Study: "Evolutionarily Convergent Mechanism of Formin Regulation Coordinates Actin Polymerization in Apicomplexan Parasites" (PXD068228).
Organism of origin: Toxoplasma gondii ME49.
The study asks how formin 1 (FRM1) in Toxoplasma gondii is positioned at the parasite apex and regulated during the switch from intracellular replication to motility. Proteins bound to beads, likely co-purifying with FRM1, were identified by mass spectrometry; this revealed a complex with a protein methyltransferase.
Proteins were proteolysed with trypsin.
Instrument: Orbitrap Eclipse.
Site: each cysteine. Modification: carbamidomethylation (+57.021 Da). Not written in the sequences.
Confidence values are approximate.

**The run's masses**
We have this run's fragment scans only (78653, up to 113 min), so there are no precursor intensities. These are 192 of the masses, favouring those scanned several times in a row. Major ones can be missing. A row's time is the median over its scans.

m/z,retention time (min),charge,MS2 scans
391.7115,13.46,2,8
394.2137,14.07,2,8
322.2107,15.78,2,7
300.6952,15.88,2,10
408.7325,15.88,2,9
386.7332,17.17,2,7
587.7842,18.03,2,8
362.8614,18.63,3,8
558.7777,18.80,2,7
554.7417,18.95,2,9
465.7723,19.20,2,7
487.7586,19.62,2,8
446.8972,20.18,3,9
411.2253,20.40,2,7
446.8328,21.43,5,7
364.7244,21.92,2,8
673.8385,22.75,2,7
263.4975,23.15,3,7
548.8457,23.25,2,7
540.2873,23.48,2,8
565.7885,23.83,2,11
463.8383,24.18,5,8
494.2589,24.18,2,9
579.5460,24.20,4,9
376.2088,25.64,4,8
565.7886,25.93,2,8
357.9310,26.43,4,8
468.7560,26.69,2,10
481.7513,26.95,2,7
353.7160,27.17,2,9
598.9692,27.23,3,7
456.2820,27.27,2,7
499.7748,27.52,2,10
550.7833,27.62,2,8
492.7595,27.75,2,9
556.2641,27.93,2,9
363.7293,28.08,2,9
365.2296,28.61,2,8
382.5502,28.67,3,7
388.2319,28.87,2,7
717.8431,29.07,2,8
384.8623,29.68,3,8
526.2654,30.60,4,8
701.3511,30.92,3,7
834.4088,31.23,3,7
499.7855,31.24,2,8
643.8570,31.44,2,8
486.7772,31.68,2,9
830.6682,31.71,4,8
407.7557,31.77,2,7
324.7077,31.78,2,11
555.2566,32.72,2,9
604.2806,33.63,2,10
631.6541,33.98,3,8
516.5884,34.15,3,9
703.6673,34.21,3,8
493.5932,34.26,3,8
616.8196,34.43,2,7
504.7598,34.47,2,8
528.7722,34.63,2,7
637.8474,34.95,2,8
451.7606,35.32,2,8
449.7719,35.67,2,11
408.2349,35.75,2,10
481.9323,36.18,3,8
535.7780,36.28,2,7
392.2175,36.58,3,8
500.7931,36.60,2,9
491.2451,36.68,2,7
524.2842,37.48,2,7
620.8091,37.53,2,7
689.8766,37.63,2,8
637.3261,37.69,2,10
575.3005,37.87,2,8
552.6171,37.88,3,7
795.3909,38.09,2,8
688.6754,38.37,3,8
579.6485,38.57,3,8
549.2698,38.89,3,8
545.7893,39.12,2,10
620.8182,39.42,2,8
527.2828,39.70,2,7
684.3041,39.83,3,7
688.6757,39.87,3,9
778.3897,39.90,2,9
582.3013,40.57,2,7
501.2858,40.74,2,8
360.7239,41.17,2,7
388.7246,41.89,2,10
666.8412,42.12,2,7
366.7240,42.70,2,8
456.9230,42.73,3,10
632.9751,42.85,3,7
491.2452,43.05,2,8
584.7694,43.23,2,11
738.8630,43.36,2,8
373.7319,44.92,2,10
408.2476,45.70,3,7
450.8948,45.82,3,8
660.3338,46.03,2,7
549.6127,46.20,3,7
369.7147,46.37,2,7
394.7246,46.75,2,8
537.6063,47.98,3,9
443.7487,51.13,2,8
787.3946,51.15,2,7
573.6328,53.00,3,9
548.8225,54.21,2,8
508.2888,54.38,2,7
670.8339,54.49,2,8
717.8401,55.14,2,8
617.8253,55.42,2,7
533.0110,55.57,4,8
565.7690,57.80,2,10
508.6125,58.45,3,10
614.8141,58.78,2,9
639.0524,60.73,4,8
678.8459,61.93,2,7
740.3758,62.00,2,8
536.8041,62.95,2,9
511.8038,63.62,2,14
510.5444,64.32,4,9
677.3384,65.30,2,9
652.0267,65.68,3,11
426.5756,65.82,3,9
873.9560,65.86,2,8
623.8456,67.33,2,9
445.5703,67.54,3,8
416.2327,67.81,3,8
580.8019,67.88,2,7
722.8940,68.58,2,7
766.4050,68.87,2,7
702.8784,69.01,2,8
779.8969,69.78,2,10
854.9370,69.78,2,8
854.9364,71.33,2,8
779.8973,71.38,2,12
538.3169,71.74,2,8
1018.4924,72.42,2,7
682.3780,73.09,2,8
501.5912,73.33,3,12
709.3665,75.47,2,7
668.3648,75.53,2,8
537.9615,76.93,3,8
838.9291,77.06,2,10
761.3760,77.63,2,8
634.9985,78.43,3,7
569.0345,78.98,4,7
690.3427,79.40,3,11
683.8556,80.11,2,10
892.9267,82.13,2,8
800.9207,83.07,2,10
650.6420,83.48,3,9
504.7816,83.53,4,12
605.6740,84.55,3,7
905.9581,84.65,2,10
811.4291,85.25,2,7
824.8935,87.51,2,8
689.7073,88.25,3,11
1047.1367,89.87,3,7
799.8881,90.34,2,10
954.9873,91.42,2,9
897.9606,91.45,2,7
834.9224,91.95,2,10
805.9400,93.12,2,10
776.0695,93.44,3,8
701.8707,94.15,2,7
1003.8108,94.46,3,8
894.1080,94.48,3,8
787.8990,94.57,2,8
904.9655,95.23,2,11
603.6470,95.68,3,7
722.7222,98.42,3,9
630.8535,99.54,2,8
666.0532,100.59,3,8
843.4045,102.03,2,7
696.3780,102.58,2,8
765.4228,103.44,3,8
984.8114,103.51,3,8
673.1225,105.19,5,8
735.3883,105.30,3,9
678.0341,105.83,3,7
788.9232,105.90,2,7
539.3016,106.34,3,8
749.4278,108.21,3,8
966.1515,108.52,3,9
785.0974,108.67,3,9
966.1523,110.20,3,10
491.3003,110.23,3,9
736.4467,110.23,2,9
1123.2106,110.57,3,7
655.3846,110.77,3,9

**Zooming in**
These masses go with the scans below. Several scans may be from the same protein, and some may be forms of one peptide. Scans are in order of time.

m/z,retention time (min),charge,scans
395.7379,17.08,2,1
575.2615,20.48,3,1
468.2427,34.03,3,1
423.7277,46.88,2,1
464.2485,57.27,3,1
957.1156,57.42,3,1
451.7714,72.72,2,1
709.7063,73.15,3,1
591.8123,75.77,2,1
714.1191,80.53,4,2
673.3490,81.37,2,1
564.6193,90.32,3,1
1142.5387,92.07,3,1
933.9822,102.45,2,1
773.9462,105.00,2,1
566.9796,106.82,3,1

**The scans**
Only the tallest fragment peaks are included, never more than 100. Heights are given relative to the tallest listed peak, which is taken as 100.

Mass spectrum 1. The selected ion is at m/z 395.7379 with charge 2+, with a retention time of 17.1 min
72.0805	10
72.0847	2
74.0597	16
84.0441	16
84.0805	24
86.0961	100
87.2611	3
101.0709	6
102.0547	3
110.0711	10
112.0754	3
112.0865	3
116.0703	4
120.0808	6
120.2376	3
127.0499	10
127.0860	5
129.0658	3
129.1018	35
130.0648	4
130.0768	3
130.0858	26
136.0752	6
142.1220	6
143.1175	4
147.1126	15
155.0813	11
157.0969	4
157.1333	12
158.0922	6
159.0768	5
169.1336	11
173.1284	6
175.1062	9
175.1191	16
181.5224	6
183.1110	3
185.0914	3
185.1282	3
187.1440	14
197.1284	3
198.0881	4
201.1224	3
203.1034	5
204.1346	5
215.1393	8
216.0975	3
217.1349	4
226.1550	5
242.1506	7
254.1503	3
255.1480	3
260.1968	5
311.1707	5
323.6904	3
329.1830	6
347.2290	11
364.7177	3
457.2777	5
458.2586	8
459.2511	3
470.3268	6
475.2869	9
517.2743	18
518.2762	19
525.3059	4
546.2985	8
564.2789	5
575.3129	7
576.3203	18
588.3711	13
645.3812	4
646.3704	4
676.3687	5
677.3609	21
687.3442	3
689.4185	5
Proposed peptide: TTIQSIK, 99%
Matched peaks:
m/z 147.1126: y_1
m/z 260.1968: y_2
m/z 347.2290: y_3
m/z 475.2869: y_4
m/z 588.3711: y_5
m/z 689.4185: y_6
m/z 203.1034: b_2
m/z 129.1018: y_1-H2O
m/z 130.0858: y_1-NH3
m/z 457.2777: y_4-H2O
m/z 458.2586: y_4-NH3
m/z 185.0914: b_2-H2O
m/z 74.0597: a_1
m/z 175.1062: a_2
m/z 311.1707: int(IQS-H2O)
m/z 329.1830: int(IQS)
m/z 84.0441: imm Q-NH3
m/z 84.0805: imm K-NH3
m/z 86.0961: imm L/I
m/z 101.0709: imm Q

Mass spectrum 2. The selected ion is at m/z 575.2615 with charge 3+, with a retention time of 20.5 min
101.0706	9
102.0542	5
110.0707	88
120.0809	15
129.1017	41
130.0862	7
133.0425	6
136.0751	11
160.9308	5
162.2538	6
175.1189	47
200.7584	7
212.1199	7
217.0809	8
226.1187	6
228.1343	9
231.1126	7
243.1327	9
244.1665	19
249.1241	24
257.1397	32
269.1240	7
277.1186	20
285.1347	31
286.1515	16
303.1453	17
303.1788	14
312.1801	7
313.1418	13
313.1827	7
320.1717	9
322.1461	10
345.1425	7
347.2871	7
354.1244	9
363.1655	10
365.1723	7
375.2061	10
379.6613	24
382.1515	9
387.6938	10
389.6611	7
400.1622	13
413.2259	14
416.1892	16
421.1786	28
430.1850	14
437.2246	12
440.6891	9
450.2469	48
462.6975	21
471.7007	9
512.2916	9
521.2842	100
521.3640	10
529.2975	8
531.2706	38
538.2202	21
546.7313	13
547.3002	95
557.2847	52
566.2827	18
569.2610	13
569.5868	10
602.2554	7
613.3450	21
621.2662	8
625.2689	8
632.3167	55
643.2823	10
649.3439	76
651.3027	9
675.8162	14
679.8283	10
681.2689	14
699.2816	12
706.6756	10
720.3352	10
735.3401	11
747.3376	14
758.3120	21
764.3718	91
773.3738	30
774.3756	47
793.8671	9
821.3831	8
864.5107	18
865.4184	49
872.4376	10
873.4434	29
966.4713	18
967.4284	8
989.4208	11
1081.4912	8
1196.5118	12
Proposed peptide: HFDKDDTTDQAFQR, 99%
Matched peaks:
m/z 175.1189: y_1
m/z 303.1788: y_2
m/z 450.2469: y_3
m/z 521.2842: y_4
m/z 649.3439: y_5
m/z 764.3718: y_6
m/z 865.4184: y_7
m/z 966.4713: y_8
m/z 1081.4912: y_9
m/z 1196.5118: y_10
m/z 720.3352: y_12^2
m/z 793.8671: y_13^2
m/z 285.1347: b_2
m/z 400.1622: b_3
m/z 643.2823: b_5
m/z 322.1461: b_5^2
m/z 758.3120: b_6
m/z 379.6613: b_6^2
m/z 430.1850: b_7^2
m/z 538.2202: b_9^2
m/z 602.2554: b_10^2
m/z 286.1515: y_2-NH3
m/z 632.3167: y_5-NH3
m/z 747.3376: y_6-NH3
m/z 382.1515: b_3-H2O
m/z 625.2689: b_5-H2O
m/z 313.1418: b_5-H2O^2
m/z 421.1786: b_7-H2O^2
m/z 471.7007: b_8-H2O^2
m/z 257.1397: a_2
m/z 569.2610: parent-H2O^3
m/z 569.5868: parent-NH3^3
m/z 217.0809: int(DT)
m/z 345.1425: int(TDQ)
m/z 101.0706: imm Q
m/z 110.0707: imm H
m/z 120.0809: imm F

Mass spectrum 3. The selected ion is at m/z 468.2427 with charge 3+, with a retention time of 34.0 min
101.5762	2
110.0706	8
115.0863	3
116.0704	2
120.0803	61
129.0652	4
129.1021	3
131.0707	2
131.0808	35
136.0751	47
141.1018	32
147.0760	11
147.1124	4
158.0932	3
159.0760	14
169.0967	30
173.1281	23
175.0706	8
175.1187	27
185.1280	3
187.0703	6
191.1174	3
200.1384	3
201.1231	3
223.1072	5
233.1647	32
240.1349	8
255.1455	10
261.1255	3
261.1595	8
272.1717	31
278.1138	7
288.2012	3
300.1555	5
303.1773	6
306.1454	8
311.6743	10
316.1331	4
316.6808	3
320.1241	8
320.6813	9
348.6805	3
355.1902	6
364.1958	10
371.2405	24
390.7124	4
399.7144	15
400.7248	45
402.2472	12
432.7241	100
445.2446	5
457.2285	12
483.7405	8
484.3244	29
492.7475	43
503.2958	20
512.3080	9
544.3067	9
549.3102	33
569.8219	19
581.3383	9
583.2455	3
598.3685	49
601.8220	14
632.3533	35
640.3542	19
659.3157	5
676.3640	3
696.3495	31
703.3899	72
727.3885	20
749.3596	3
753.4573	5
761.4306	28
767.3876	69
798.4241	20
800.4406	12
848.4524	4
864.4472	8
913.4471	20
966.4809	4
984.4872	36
Proposed peptide: SAFIADASHTVQR, 99%
Matched peaks:
m/z 175.1187: y_1
m/z 303.1773: y_2
m/z 402.2472: y_3
m/z 503.2958: y_4
m/z 640.3542: y_5
m/z 320.6813: y_5^2
m/z 727.3885: y_6
m/z 364.1958: y_6^2
m/z 798.4241: y_7
m/z 399.7144: y_7^2
m/z 913.4471: y_8
m/z 457.2285: y_8^2
m/z 984.4872: y_9
m/z 492.7475: y_9^2
m/z 159.0760: b_2
m/z 306.1454: b_3
m/z 158.0932: y_1-NH3
m/z 311.6743: y_5-H2O^2
m/z 355.1902: y_6-H2O^2
m/z 390.7124: y_7-H2O^2
m/z 966.4809: y_9-H2O
m/z 483.7405: y_9-H2O^2
m/z 131.0808: a_2
m/z 300.1555: int(IAD)
m/z 110.0706: imm H
m/z 120.0803: imm F

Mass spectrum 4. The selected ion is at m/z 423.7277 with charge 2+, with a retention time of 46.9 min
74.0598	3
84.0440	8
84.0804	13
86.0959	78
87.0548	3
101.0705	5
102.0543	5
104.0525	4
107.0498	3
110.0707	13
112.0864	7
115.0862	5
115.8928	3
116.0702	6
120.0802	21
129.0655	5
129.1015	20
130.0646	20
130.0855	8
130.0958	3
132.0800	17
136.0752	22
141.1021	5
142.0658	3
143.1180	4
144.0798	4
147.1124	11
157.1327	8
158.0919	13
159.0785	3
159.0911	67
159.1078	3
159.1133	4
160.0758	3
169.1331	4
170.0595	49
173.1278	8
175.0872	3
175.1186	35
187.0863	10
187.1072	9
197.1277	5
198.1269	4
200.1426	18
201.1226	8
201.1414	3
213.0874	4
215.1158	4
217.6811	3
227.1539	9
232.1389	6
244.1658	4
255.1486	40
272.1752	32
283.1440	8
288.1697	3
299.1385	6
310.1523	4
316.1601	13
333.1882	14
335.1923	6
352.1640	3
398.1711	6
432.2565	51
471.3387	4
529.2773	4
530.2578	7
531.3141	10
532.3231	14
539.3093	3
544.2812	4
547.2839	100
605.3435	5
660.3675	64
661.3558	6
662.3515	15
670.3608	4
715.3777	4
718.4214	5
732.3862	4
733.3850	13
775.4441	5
Proposed peptide: WLDVTGR, 99%
Matched peaks:
m/z 175.1186: y_1
m/z 232.1389: y_2
m/z 333.1882: y_3
m/z 432.2565: y_4
m/z 547.2839: y_5
m/z 660.3675: y_6
m/z 158.0919: y_1-NH3
m/z 215.1158: y_2-NH3
m/z 316.1601: y_3-NH3
m/z 529.2773: y_5-H2O
m/z 530.2578: y_5-NH3
m/z 272.1752: a_2
m/z 173.1278: int(VT-CO)
m/z 201.1226: int(VT)
m/z 74.0598: imm T
m/z 86.0959: imm L/I
m/z 112.0864: imm R-NH3
m/z 159.0911: imm W

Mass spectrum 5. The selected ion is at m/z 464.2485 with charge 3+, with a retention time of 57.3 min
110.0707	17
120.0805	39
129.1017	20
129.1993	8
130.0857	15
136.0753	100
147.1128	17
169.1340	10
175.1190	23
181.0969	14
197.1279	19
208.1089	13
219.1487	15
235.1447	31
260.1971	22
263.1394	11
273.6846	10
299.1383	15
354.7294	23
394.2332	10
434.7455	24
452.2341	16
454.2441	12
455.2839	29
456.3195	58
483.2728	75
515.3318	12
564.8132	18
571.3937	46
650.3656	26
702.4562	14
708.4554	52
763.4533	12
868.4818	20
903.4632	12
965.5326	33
Proposed peptide: VYYPCHGLLLR, 99%
Matched peaks:
m/z 175.1190: y_1
m/z 571.3937: y_5
m/z 708.4554: y_6
m/z 354.7294: y_6^2
m/z 868.4818: y_7
m/z 434.7455: y_7^2
m/z 965.5326: y_8
m/z 483.2728: y_8^2
m/z 263.1394: b_2
m/z 235.1447: a_2
m/z 110.0707: imm H
m/z 136.0753: imm Y

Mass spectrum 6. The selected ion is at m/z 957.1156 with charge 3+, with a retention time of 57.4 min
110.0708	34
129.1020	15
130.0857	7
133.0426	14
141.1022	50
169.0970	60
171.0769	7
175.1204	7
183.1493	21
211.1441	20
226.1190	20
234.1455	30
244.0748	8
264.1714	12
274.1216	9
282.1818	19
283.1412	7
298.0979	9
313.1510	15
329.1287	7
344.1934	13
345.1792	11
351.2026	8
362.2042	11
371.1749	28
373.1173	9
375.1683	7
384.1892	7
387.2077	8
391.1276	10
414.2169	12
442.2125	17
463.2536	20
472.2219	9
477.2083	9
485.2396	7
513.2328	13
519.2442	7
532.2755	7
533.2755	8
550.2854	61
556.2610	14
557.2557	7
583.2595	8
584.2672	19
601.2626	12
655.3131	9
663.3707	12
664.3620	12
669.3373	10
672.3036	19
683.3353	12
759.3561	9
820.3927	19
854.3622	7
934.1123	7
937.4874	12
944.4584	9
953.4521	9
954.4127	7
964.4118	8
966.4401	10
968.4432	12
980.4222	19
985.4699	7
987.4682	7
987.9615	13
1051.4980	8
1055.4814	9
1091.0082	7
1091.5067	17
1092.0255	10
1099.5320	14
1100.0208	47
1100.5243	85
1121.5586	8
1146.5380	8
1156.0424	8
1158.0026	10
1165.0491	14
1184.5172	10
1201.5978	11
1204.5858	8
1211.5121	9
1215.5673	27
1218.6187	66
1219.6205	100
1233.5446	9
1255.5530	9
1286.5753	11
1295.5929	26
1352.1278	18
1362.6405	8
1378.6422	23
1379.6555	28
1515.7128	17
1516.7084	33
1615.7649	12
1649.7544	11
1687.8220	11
Proposed peptide: APLCTEPQSAEAVHCPGQCLISTQSK, 99%
Matched peaks:
m/z 234.1455: y_2
m/z 362.2042: y_3
m/z 463.2536: y_4
m/z 550.2854: y_5
m/z 663.3707: y_6
m/z 1121.5586: y_10
m/z 1218.6187: y_11
m/z 1378.6422: y_12
m/z 1515.7128: y_13
m/z 1099.5320: y_20^2
m/z 169.0970: b_2
m/z 282.1818: b_3
m/z 442.2125: b_4
m/z 672.3036: b_6
m/z 1055.4814: b_10
m/z 1184.5172: b_11
m/z 1255.5530: b_12
m/z 129.1020: y_1-H2O
m/z 130.0857: y_1-NH3
m/z 344.1934: y_3-H2O
m/z 345.1792: y_3-NH3
m/z 532.2755: y_5-H2O
m/z 1201.5978: y_11-NH3
m/z 1091.0082: y_20-NH3^2
m/z 264.1714: b_3-H2O
m/z 966.4401: b_9-H2O
m/z 141.1022: a_2
m/z 414.2169: a_4
m/z 283.1412: int(PGQ)
m/z 313.1510: int(PQS)
m/z 371.1749: int(PLC)
m/z 373.1173: int(CTE-H2O)
m/z 375.1683: int(LCT)
m/z 384.1892: int(PQSA)
m/z 387.2077: int(CLI)
m/z 391.1276: int(CTE)
m/z 472.2219: int(PLCT)
m/z 513.2328: int(PQSAE)
m/z 584.2672: int(PQSAEA)
m/z 601.2626: int(PLCTE)
m/z 669.3373: int(PGQCLI)
m/z 110.0708: imm H
m/z 133.0426: imm C(cam)
m/z 1091.5067: y_20-NH3^2 M+1
m/z 1379.6555: y_12 M+1

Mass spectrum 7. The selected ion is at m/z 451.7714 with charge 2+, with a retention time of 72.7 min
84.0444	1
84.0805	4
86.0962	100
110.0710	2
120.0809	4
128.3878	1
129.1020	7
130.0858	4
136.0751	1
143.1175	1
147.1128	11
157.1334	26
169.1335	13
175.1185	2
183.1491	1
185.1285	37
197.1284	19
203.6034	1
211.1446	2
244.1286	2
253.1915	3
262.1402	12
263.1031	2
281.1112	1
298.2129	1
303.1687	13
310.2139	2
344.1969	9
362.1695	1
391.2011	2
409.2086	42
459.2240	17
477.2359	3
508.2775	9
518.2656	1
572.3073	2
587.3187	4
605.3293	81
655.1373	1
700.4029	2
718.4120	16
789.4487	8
Proposed peptide: LAIPVFDK, 99%
Matched peaks:
m/z 147.1128: y_1
m/z 262.1402: y_2
m/z 409.2086: y_3
m/z 508.2775: y_4
m/z 605.3293: y_5
m/z 303.1687: y_5^2
m/z 718.4120: y_6
m/z 789.4487: y_7
m/z 185.1285: b_2
m/z 298.2129: b_3
m/z 129.1020: y_1-H2O
m/z 130.0858: y_1-NH3
m/z 244.1286: y_2-H2O
m/z 391.2011: y_3-H2O
m/z 587.3187: y_5-H2O
m/z 700.4029: y_6-H2O
m/z 157.1334: a_2
m/z 169.1335: int(PV-CO)
m/z 183.1491: int(IP-CO)
m/z 197.1284: int(PV)
m/z 211.1446: int(IP)
m/z 263.1031: int(FD)
m/z 310.2139: int(IPV)
m/z 344.1969: int(PVF)
m/z 362.1695: int(VFD)
m/z 459.2240: int(PVFD)
m/z 84.0805: imm K-NH3
m/z 86.0962: imm L/I
m/z 120.0809: imm F

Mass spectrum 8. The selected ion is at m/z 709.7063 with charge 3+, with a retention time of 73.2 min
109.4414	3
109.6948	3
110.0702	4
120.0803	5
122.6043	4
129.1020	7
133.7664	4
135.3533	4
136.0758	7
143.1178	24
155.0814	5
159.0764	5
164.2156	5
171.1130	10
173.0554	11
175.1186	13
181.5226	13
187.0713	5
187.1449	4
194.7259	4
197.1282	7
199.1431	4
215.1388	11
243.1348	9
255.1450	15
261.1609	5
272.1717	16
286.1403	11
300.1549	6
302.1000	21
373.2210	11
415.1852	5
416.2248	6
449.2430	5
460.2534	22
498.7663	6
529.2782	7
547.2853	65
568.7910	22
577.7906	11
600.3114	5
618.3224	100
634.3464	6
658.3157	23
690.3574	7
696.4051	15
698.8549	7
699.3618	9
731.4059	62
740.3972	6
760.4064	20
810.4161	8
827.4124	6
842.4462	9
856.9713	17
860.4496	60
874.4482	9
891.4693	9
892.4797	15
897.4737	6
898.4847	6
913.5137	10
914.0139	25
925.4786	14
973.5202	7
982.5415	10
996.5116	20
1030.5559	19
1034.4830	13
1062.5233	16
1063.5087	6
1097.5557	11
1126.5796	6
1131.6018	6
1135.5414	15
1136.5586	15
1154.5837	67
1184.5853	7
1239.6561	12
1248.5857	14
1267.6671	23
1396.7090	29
Proposed peptide: DGELSRPGLATGIELASSTPR, 99%
Matched peaks:
m/z 175.1186: y_1
m/z 272.1717: y_2
m/z 373.2210: y_3
m/z 460.2534: y_4
m/z 547.2853: y_5
m/z 618.3224: y_6
m/z 731.4059: y_7
m/z 860.4496: y_8
m/z 1030.5559: y_10
m/z 1131.6018: y_11
m/z 856.9713: y_17^2
m/z 913.5137: y_18^2
m/z 173.0554: b_2
m/z 302.1000: b_3
m/z 415.1852: b_4
m/z 658.3157: b_6
m/z 925.4786: b_9
m/z 996.5116: b_10
m/z 498.7663: b_10^2
m/z 1097.5557: b_11
m/z 1154.5837: b_12
m/z 577.7906: b_12^2
m/z 1267.6671: b_13
m/z 634.3464: b_13^2
m/z 1396.7090: b_14
m/z 698.8549: b_14^2
m/z 255.1450: y_2-NH3
m/z 529.2782: y_5-H2O
m/z 600.3114: y_6-H2O
m/z 842.4462: y_8-H2O
m/z 1136.5586: b_12-H2O
m/z 568.7910: b_12-H2O^2
m/z 143.1178: int(GL-CO)
m/z 155.0814: int(PG)
m/z 159.0764: int(TG)
m/z 171.1130: int(GL)
m/z 187.0713: int(GE)
m/z 215.1388: int(EL-CO)
m/z 243.1348: int(EL)
m/z 286.1403: int(STP)
m/z 300.1549: int(GEL)
m/z 699.3618: b_14^2 M+1

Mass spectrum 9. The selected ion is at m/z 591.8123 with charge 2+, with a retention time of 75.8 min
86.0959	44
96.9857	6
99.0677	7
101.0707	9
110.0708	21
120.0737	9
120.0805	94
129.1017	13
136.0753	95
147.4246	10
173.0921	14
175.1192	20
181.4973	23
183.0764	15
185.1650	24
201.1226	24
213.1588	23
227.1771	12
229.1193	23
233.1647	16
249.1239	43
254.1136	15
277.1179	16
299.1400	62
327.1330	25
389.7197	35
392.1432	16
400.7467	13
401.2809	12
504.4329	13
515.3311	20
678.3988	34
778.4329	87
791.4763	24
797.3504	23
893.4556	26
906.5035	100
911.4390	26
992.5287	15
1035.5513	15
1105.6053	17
Proposed peptide: FEDLYQIVR, 99%
Matched peaks:
m/z 175.1192: y_1
m/z 515.3311: y_4
m/z 678.3988: y_5
m/z 791.4763: y_6
m/z 906.5035: y_7
m/z 1035.5513: y_8
m/z 277.1179: b_2
m/z 392.1432: b_3
m/z 249.1239: a_2
m/z 185.1650: int(IV-CO)
m/z 201.1226: int(DL-CO)
m/z 213.1588: int(IV)
m/z 229.1193: int(DL)
m/z 86.0959: imm L/I
m/z 101.0707: imm Q
m/z 120.0805: imm F
m/z 136.0753: imm Y

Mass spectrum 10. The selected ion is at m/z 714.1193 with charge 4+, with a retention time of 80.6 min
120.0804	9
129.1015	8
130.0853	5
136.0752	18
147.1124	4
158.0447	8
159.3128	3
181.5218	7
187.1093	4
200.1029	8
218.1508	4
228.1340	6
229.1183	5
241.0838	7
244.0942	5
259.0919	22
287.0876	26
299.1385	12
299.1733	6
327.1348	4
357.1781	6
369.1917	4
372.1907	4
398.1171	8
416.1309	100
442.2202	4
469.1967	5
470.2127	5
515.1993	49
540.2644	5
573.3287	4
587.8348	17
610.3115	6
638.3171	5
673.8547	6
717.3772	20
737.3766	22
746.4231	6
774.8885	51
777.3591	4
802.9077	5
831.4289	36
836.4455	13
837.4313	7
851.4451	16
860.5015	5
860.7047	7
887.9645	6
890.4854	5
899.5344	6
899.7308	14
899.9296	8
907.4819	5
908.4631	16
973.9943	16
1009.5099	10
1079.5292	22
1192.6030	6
Proposed peptide: FQGHPAVVAGDLLDSGDQRPYLELGAK, 99%
Matched peaks:
m/z 147.1124: y_1
m/z 218.1508: y_2
m/z 890.4854: y_8
m/z 587.8348: y_10^2
m/z 673.8547: y_12^2
m/z 717.3772: y_13^2
m/z 774.8885: y_14^2
m/z 831.4289: y_15^2
m/z 887.9645: y_16^2
m/z 973.9943: y_18^2
m/z 1009.5099: y_19^2
m/z 470.2127: b_4
m/z 638.3171: b_6
m/z 737.3766: b_7
m/z 369.1917: b_7^2
m/z 836.4455: b_8
m/z 907.4819: b_9
m/z 1079.5292: b_11
m/z 540.2644: b_11^2
m/z 1192.6030: b_12
m/z 129.1015: y_1-H2O
m/z 130.0853: y_1-NH3
m/z 442.2202: a_4
m/z 610.3115: a_6
m/z 228.1340: int(VAG)
m/z 229.1183: int(DL)
m/z 244.0942: int(DQ)
m/z 357.1781: int(AGDL)
m/z 120.0804: imm F
m/z 136.0752: imm Y

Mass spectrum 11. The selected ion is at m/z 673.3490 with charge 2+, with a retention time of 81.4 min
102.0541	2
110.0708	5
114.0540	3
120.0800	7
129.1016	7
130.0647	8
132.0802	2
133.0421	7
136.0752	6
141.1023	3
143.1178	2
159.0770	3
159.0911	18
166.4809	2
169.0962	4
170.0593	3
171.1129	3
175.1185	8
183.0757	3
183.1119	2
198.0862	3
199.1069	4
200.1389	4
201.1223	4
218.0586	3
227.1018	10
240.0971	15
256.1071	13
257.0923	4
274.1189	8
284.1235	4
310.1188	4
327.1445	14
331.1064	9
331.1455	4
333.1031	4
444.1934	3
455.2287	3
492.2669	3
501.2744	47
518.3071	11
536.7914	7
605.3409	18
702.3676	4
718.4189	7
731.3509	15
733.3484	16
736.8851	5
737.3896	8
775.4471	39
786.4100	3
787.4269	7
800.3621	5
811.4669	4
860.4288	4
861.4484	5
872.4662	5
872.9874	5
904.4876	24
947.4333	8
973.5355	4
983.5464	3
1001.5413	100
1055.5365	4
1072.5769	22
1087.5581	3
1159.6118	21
Proposed peptide: WSAPEGLSPFVR, 99%
Matched peaks:
m/z 175.1185: y_1
m/z 518.3071: y_4
m/z 605.3409: y_5
m/z 718.4189: y_6
m/z 775.4471: y_7
m/z 904.4876: y_8
m/z 1001.5413: y_9
m/z 501.2744: y_9^2
m/z 1072.5769: y_10
m/z 536.7914: y_10^2
m/z 1159.6118: y_11
m/z 274.1189: b_2
m/z 492.2669: y_9-H2O^2
m/z 256.1071: b_2-H2O
m/z 327.1445: b_3-H2O
m/z 141.1023: int(AP-CO)
m/z 143.1178: int(GL-CO)
m/z 159.0770: int(SA)
m/z 169.0962: int(AP)
m/z 171.1129: int(GL)
m/z 183.1119: int(LS-H2O)
m/z 199.1069: int(PE-CO)
m/z 201.1223: int(LS)
m/z 227.1018: int(PE)
m/z 284.1235: int(PEG)
m/z 102.0541: imm E
m/z 120.0800: imm F
m/z 159.0911: imm W

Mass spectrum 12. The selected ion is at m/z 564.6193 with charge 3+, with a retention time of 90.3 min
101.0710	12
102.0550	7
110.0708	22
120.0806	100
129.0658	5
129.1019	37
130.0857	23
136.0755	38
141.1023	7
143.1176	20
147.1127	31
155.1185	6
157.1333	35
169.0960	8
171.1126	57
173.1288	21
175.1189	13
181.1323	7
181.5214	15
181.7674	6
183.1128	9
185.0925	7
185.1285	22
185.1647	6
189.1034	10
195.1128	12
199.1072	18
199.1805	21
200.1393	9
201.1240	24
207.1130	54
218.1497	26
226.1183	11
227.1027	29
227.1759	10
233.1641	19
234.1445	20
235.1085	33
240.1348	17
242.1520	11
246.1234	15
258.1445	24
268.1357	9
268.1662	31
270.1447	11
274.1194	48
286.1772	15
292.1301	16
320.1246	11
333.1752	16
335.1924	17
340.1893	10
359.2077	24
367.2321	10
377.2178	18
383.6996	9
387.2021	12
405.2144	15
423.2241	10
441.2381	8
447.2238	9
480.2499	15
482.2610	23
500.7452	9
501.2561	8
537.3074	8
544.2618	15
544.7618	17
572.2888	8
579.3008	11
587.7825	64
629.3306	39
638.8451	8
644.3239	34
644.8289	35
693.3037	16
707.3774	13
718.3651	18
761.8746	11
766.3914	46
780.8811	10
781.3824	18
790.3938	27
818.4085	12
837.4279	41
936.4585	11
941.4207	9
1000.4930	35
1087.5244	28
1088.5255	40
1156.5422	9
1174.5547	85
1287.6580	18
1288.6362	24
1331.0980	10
Proposed peptide: LGSFLSSYAHFFTSK, 99%
Matched peaks:
m/z 147.1127: y_1
m/z 234.1445: y_2
m/z 335.1924: y_3
m/z 482.2610: y_4
m/z 629.3306: y_5
m/z 766.3914: y_6
m/z 383.6996: y_6^2
m/z 837.4279: y_7
m/z 1000.4930: y_8
m/z 500.7452: y_8^2
m/z 1087.5244: y_9
m/z 544.2618: y_9^2
m/z 1174.5547: y_10
m/z 587.7825: y_10^2
m/z 1287.6580: y_11
m/z 644.3239: y_11^2
m/z 171.1126: b_2
m/z 258.1445: b_3
m/z 405.2144: b_4
m/z 129.1019: y_1-H2O
m/z 130.0857: y_1-NH3
m/z 1156.5422: y_10-H2O
m/z 780.8811: y_14-H2O^2
m/z 781.3824: y_14-NH3^2
m/z 240.1348: b_3-H2O
m/z 387.2021: b_4-H2O
m/z 143.1176: a_2
m/z 377.2178: a_4
m/z 173.1288: int(LS-CO)
m/z 183.1128: int(LS-H2O)
m/z 201.1240: int(LS)
m/z 207.1130: int(SF-CO)
m/z 235.1085: int(SF)
m/z 274.1194: int(GSF-H2O)
m/z 292.1301: int(GSF)
m/z 110.0708: imm H
m/z 120.0806: imm F
m/z 136.0755: imm Y
m/z 544.7618: y_9^2 M+1
m/z 644.8289: y_11^2 M+1

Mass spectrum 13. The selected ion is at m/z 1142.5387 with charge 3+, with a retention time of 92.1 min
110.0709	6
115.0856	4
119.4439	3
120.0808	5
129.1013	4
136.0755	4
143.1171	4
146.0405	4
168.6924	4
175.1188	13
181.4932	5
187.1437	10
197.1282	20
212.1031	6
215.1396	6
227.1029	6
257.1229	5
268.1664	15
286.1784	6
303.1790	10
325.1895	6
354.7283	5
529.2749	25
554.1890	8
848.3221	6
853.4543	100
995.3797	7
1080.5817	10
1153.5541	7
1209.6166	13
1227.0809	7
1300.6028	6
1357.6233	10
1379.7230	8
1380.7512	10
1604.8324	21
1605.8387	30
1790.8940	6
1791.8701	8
Proposed peptide: LTAANDQNFFFDDHGQPQGLENIPNLPEGAR, 90%
Matched peaks:
m/z 175.1188: y_1
m/z 303.1790: y_3
m/z 529.2749: y_5
m/z 853.4543: y_8
m/z 1080.5817: y_10
m/z 1209.6166: y_11
m/z 1379.7230: y_13
m/z 1604.8324: y_15
m/z 215.1396: b_2
m/z 286.1784: b_3
m/z 197.1282: b_2-H2O
m/z 268.1664: b_3-H2O
m/z 187.1437: a_2
m/z 212.1031: int(PN)
m/z 227.1029: int(PE)
m/z 257.1229: int(AAN)
m/z 325.1895: int(NIP)
m/z 110.0709: imm H
m/z 120.0808: imm F
m/z 1605.8387: y_15 M+1

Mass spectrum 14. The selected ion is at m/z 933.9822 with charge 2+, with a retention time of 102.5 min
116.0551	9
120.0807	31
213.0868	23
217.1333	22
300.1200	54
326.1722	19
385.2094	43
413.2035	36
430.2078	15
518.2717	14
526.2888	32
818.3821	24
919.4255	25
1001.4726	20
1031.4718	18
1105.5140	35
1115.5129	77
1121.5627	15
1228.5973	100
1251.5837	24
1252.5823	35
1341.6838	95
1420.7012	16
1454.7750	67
Proposed peptide: SPDILLLNNDLFYSSR, 90%
Matched peaks:
m/z 1001.4726: y_8
m/z 1115.5129: y_9
m/z 1228.5973: y_10
m/z 1341.6838: y_11
m/z 1454.7750: y_12
m/z 300.1200: b_3
m/z 413.2035: b_4
m/z 526.2888: b_5
m/z 385.2094: a_4
m/z 213.0868: int(PD)
m/z 326.1722: int(PDI)
m/z 120.0807: imm F

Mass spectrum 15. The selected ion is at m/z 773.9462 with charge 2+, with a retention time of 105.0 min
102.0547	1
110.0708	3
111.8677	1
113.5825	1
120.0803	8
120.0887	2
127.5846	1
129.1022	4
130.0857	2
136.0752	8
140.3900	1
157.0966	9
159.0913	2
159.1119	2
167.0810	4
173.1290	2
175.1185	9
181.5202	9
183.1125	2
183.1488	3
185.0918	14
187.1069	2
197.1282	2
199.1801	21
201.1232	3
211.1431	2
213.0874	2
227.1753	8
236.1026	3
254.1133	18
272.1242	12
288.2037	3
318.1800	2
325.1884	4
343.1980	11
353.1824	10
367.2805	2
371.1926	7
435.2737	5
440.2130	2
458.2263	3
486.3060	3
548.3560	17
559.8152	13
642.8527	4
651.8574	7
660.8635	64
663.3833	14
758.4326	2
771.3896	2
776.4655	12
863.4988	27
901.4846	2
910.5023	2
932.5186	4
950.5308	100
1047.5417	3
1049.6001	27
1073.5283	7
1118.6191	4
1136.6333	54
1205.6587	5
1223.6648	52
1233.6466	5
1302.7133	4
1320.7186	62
Proposed peptide: LLPSSVSSLDIFLR, 99%
Matched peaks:
m/z 175.1185: y_1
m/z 288.2037: y_2
m/z 435.2737: y_3
m/z 548.3560: y_4
m/z 663.3833: y_5
m/z 776.4655: y_6
m/z 863.4988: y_7
m/z 950.5308: y_8
m/z 1049.6001: y_9
m/z 1136.6333: y_10
m/z 1223.6648: y_11
m/z 1320.7186: y_12
m/z 660.8635: y_12^2
m/z 227.1753: b_2
m/z 932.5186: y_8-H2O
m/z 1118.6191: y_10-H2O
m/z 559.8152: y_10-H2O^2
m/z 1205.6587: y_11-H2O
m/z 1302.7133: y_12-H2O
m/z 651.8574: y_12-H2O^2
m/z 199.1801: a_2
m/z 157.0966: int(PS-CO)
m/z 159.1119: int(SV-CO)
m/z 167.0810: int(PS-H2O)
m/z 173.1290: int(SL-CO)
m/z 183.1125: int(SL-H2O)
m/z 183.1488: int(LP-CO)
m/z 185.0918: int(PS)
m/z 187.1069: int(SV)
m/z 201.1232: int(SL)
m/z 211.1431: int(LP)
m/z 254.1133: int(PSS-H2O)
m/z 272.1242: int(PSS)
m/z 371.1926: int(PSSV)
m/z 458.2263: int(PSSVS)
m/z 120.0803: imm F

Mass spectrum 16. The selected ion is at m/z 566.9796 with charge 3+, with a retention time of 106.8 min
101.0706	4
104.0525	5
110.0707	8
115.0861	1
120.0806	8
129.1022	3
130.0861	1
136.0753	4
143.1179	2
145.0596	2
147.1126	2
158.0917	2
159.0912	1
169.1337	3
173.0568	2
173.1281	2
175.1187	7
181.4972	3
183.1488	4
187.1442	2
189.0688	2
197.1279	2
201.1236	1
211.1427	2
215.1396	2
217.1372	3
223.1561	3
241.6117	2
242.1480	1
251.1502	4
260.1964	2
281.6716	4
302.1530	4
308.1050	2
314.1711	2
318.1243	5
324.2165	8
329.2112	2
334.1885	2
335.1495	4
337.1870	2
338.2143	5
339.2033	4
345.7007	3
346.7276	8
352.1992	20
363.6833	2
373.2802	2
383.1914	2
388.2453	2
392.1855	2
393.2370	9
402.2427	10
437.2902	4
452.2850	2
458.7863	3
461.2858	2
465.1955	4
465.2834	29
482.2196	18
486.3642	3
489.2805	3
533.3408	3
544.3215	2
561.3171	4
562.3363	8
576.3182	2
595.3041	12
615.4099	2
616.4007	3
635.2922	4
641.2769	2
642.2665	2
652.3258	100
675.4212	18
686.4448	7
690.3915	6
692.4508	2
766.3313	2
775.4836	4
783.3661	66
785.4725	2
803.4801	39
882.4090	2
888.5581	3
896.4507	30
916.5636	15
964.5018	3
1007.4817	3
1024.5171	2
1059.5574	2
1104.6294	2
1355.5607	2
Proposed peptide: TLHLPLQIMGLFCR, 99%
Matched peaks:
m/z 175.1187: y_1
m/z 335.1495: y_2
m/z 482.2196: y_3
m/z 241.6117: y_3^2
m/z 595.3041: y_4
m/z 652.3258: y_5
m/z 783.3661: y_6
m/z 392.1855: y_6^2
m/z 896.4507: y_7
m/z 1024.5171: y_8
m/z 215.1396: b_2
m/z 352.1992: b_3
m/z 465.2834: b_4
m/z 562.3363: b_5
m/z 281.6716: b_5^2
m/z 675.4212: b_6
m/z 338.2143: b_6^2
m/z 803.4801: b_7
m/z 402.2427: b_7^2
m/z 916.5636: b_8
m/z 458.7863: b_8^2
m/z 1104.6294: b_10
m/z 158.0917: y_1-NH3
m/z 318.1243: y_2-NH3
m/z 465.1955: y_3-NH3
m/z 1007.4817: y_8-NH3
m/z 197.1279: b_2-H2O
m/z 334.1885: b_3-H2O
m/z 544.3215: b_5-H2O
m/z 329.2112: b_6-H2O^2
m/z 785.4725: b_7-H2O
m/z 393.2370: b_7-H2O^2
m/z 187.1442: a_2
m/z 437.2902: a_4
m/z 775.4836: a_7
m/z 183.1488: int(LP-CO)
m/z 189.0688: int(MG)
m/z 211.1427: int(LP)
m/z 223.1561: int(LH-CO)
m/z 251.1502: int(LH)
m/z 302.1530: int(IMG)
m/z 308.1050: int(FC)
m/z 339.2033: int(PLQ)
m/z 452.2850: int(LPLQ)
m/z 461.2858: int(LHLP)
m/z 101.0706: imm Q
m/z 104.0525: imm M
m/z 110.0707: imm H
m/z 120.0806: imm F

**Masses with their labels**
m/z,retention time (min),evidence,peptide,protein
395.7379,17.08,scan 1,TTIQSIK,EF hand domain-containing protein (A0A125YJZ8)
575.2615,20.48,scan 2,HFDKDDTTDQAFQR,EF hand domain-containing protein (A0A125YJZ8)
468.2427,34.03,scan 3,SAFIADASHTVQR,EF hand domain-containing protein (A0A125YJZ8)
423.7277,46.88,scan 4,WLDVTGR,EF hand domain-containing protein (A0A125YJZ8)
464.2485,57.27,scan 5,VYYPCHGLLLR,EF hand domain-containing protein (A0A125YJZ8)
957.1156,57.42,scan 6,APLCTEPQSAEAVHCPGQCLISTQSK,EF hand domain-containing protein (A0A125YJZ8)
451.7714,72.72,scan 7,LAIPVFDK,EF hand domain-containing protein (A0A125YJZ8)
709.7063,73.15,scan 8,DGELSRPGLATGIELASSTPR,EF hand domain-containing protein (A0A125YJZ8)
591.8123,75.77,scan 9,FEDLYQIVR,EF hand domain-containing protein (A0A125YJZ8)
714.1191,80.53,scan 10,FQGHPAVVAGDLLDSGDQRPYLELGAK,EF hand domain-containing protein (A0A125YJZ8)
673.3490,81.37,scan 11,WSAPEGLSPFVR,EF hand domain-containing protein (A0A125YJZ8)
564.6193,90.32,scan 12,LGSFLSSYAHFFTSK,EF hand domain-containing protein (A0A125YJZ8)
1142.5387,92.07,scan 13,LTAANDQNFFFDDHGQPQGLENIPNLPEGAR,EF hand domain-containing protein (A0A125YJZ8)
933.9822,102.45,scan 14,SPDILLLNNDLFYSSR,EF hand domain-containing protein (A0A125YJZ8)
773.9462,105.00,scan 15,LLPSSVSSLDIFLR,EF hand domain-containing protein (A0A125YJZ8)
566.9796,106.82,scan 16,TLHLPLQIMGLFCR,EF hand domain-containing protein (A0A125YJZ8)

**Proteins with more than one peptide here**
- Scans 1, 2, 3, 4, 5, 6, 7, 8, 9, 10, 11, 12, 13, 14, 15 and 16: 16 peptides of EF hand domain-containing protein (TGME49_216620, A0A125YJZ8). These scans cover residues 721-734, 1155-1177, 1297-1310, 1358-1370, 1416-1442, 1478-1486, 1548-1561, 1568-1574, 1632-1652, 1874-1899, 1950-1965, 1973-1987, 2121-2127 and 2281-2319 of its 3700 residues.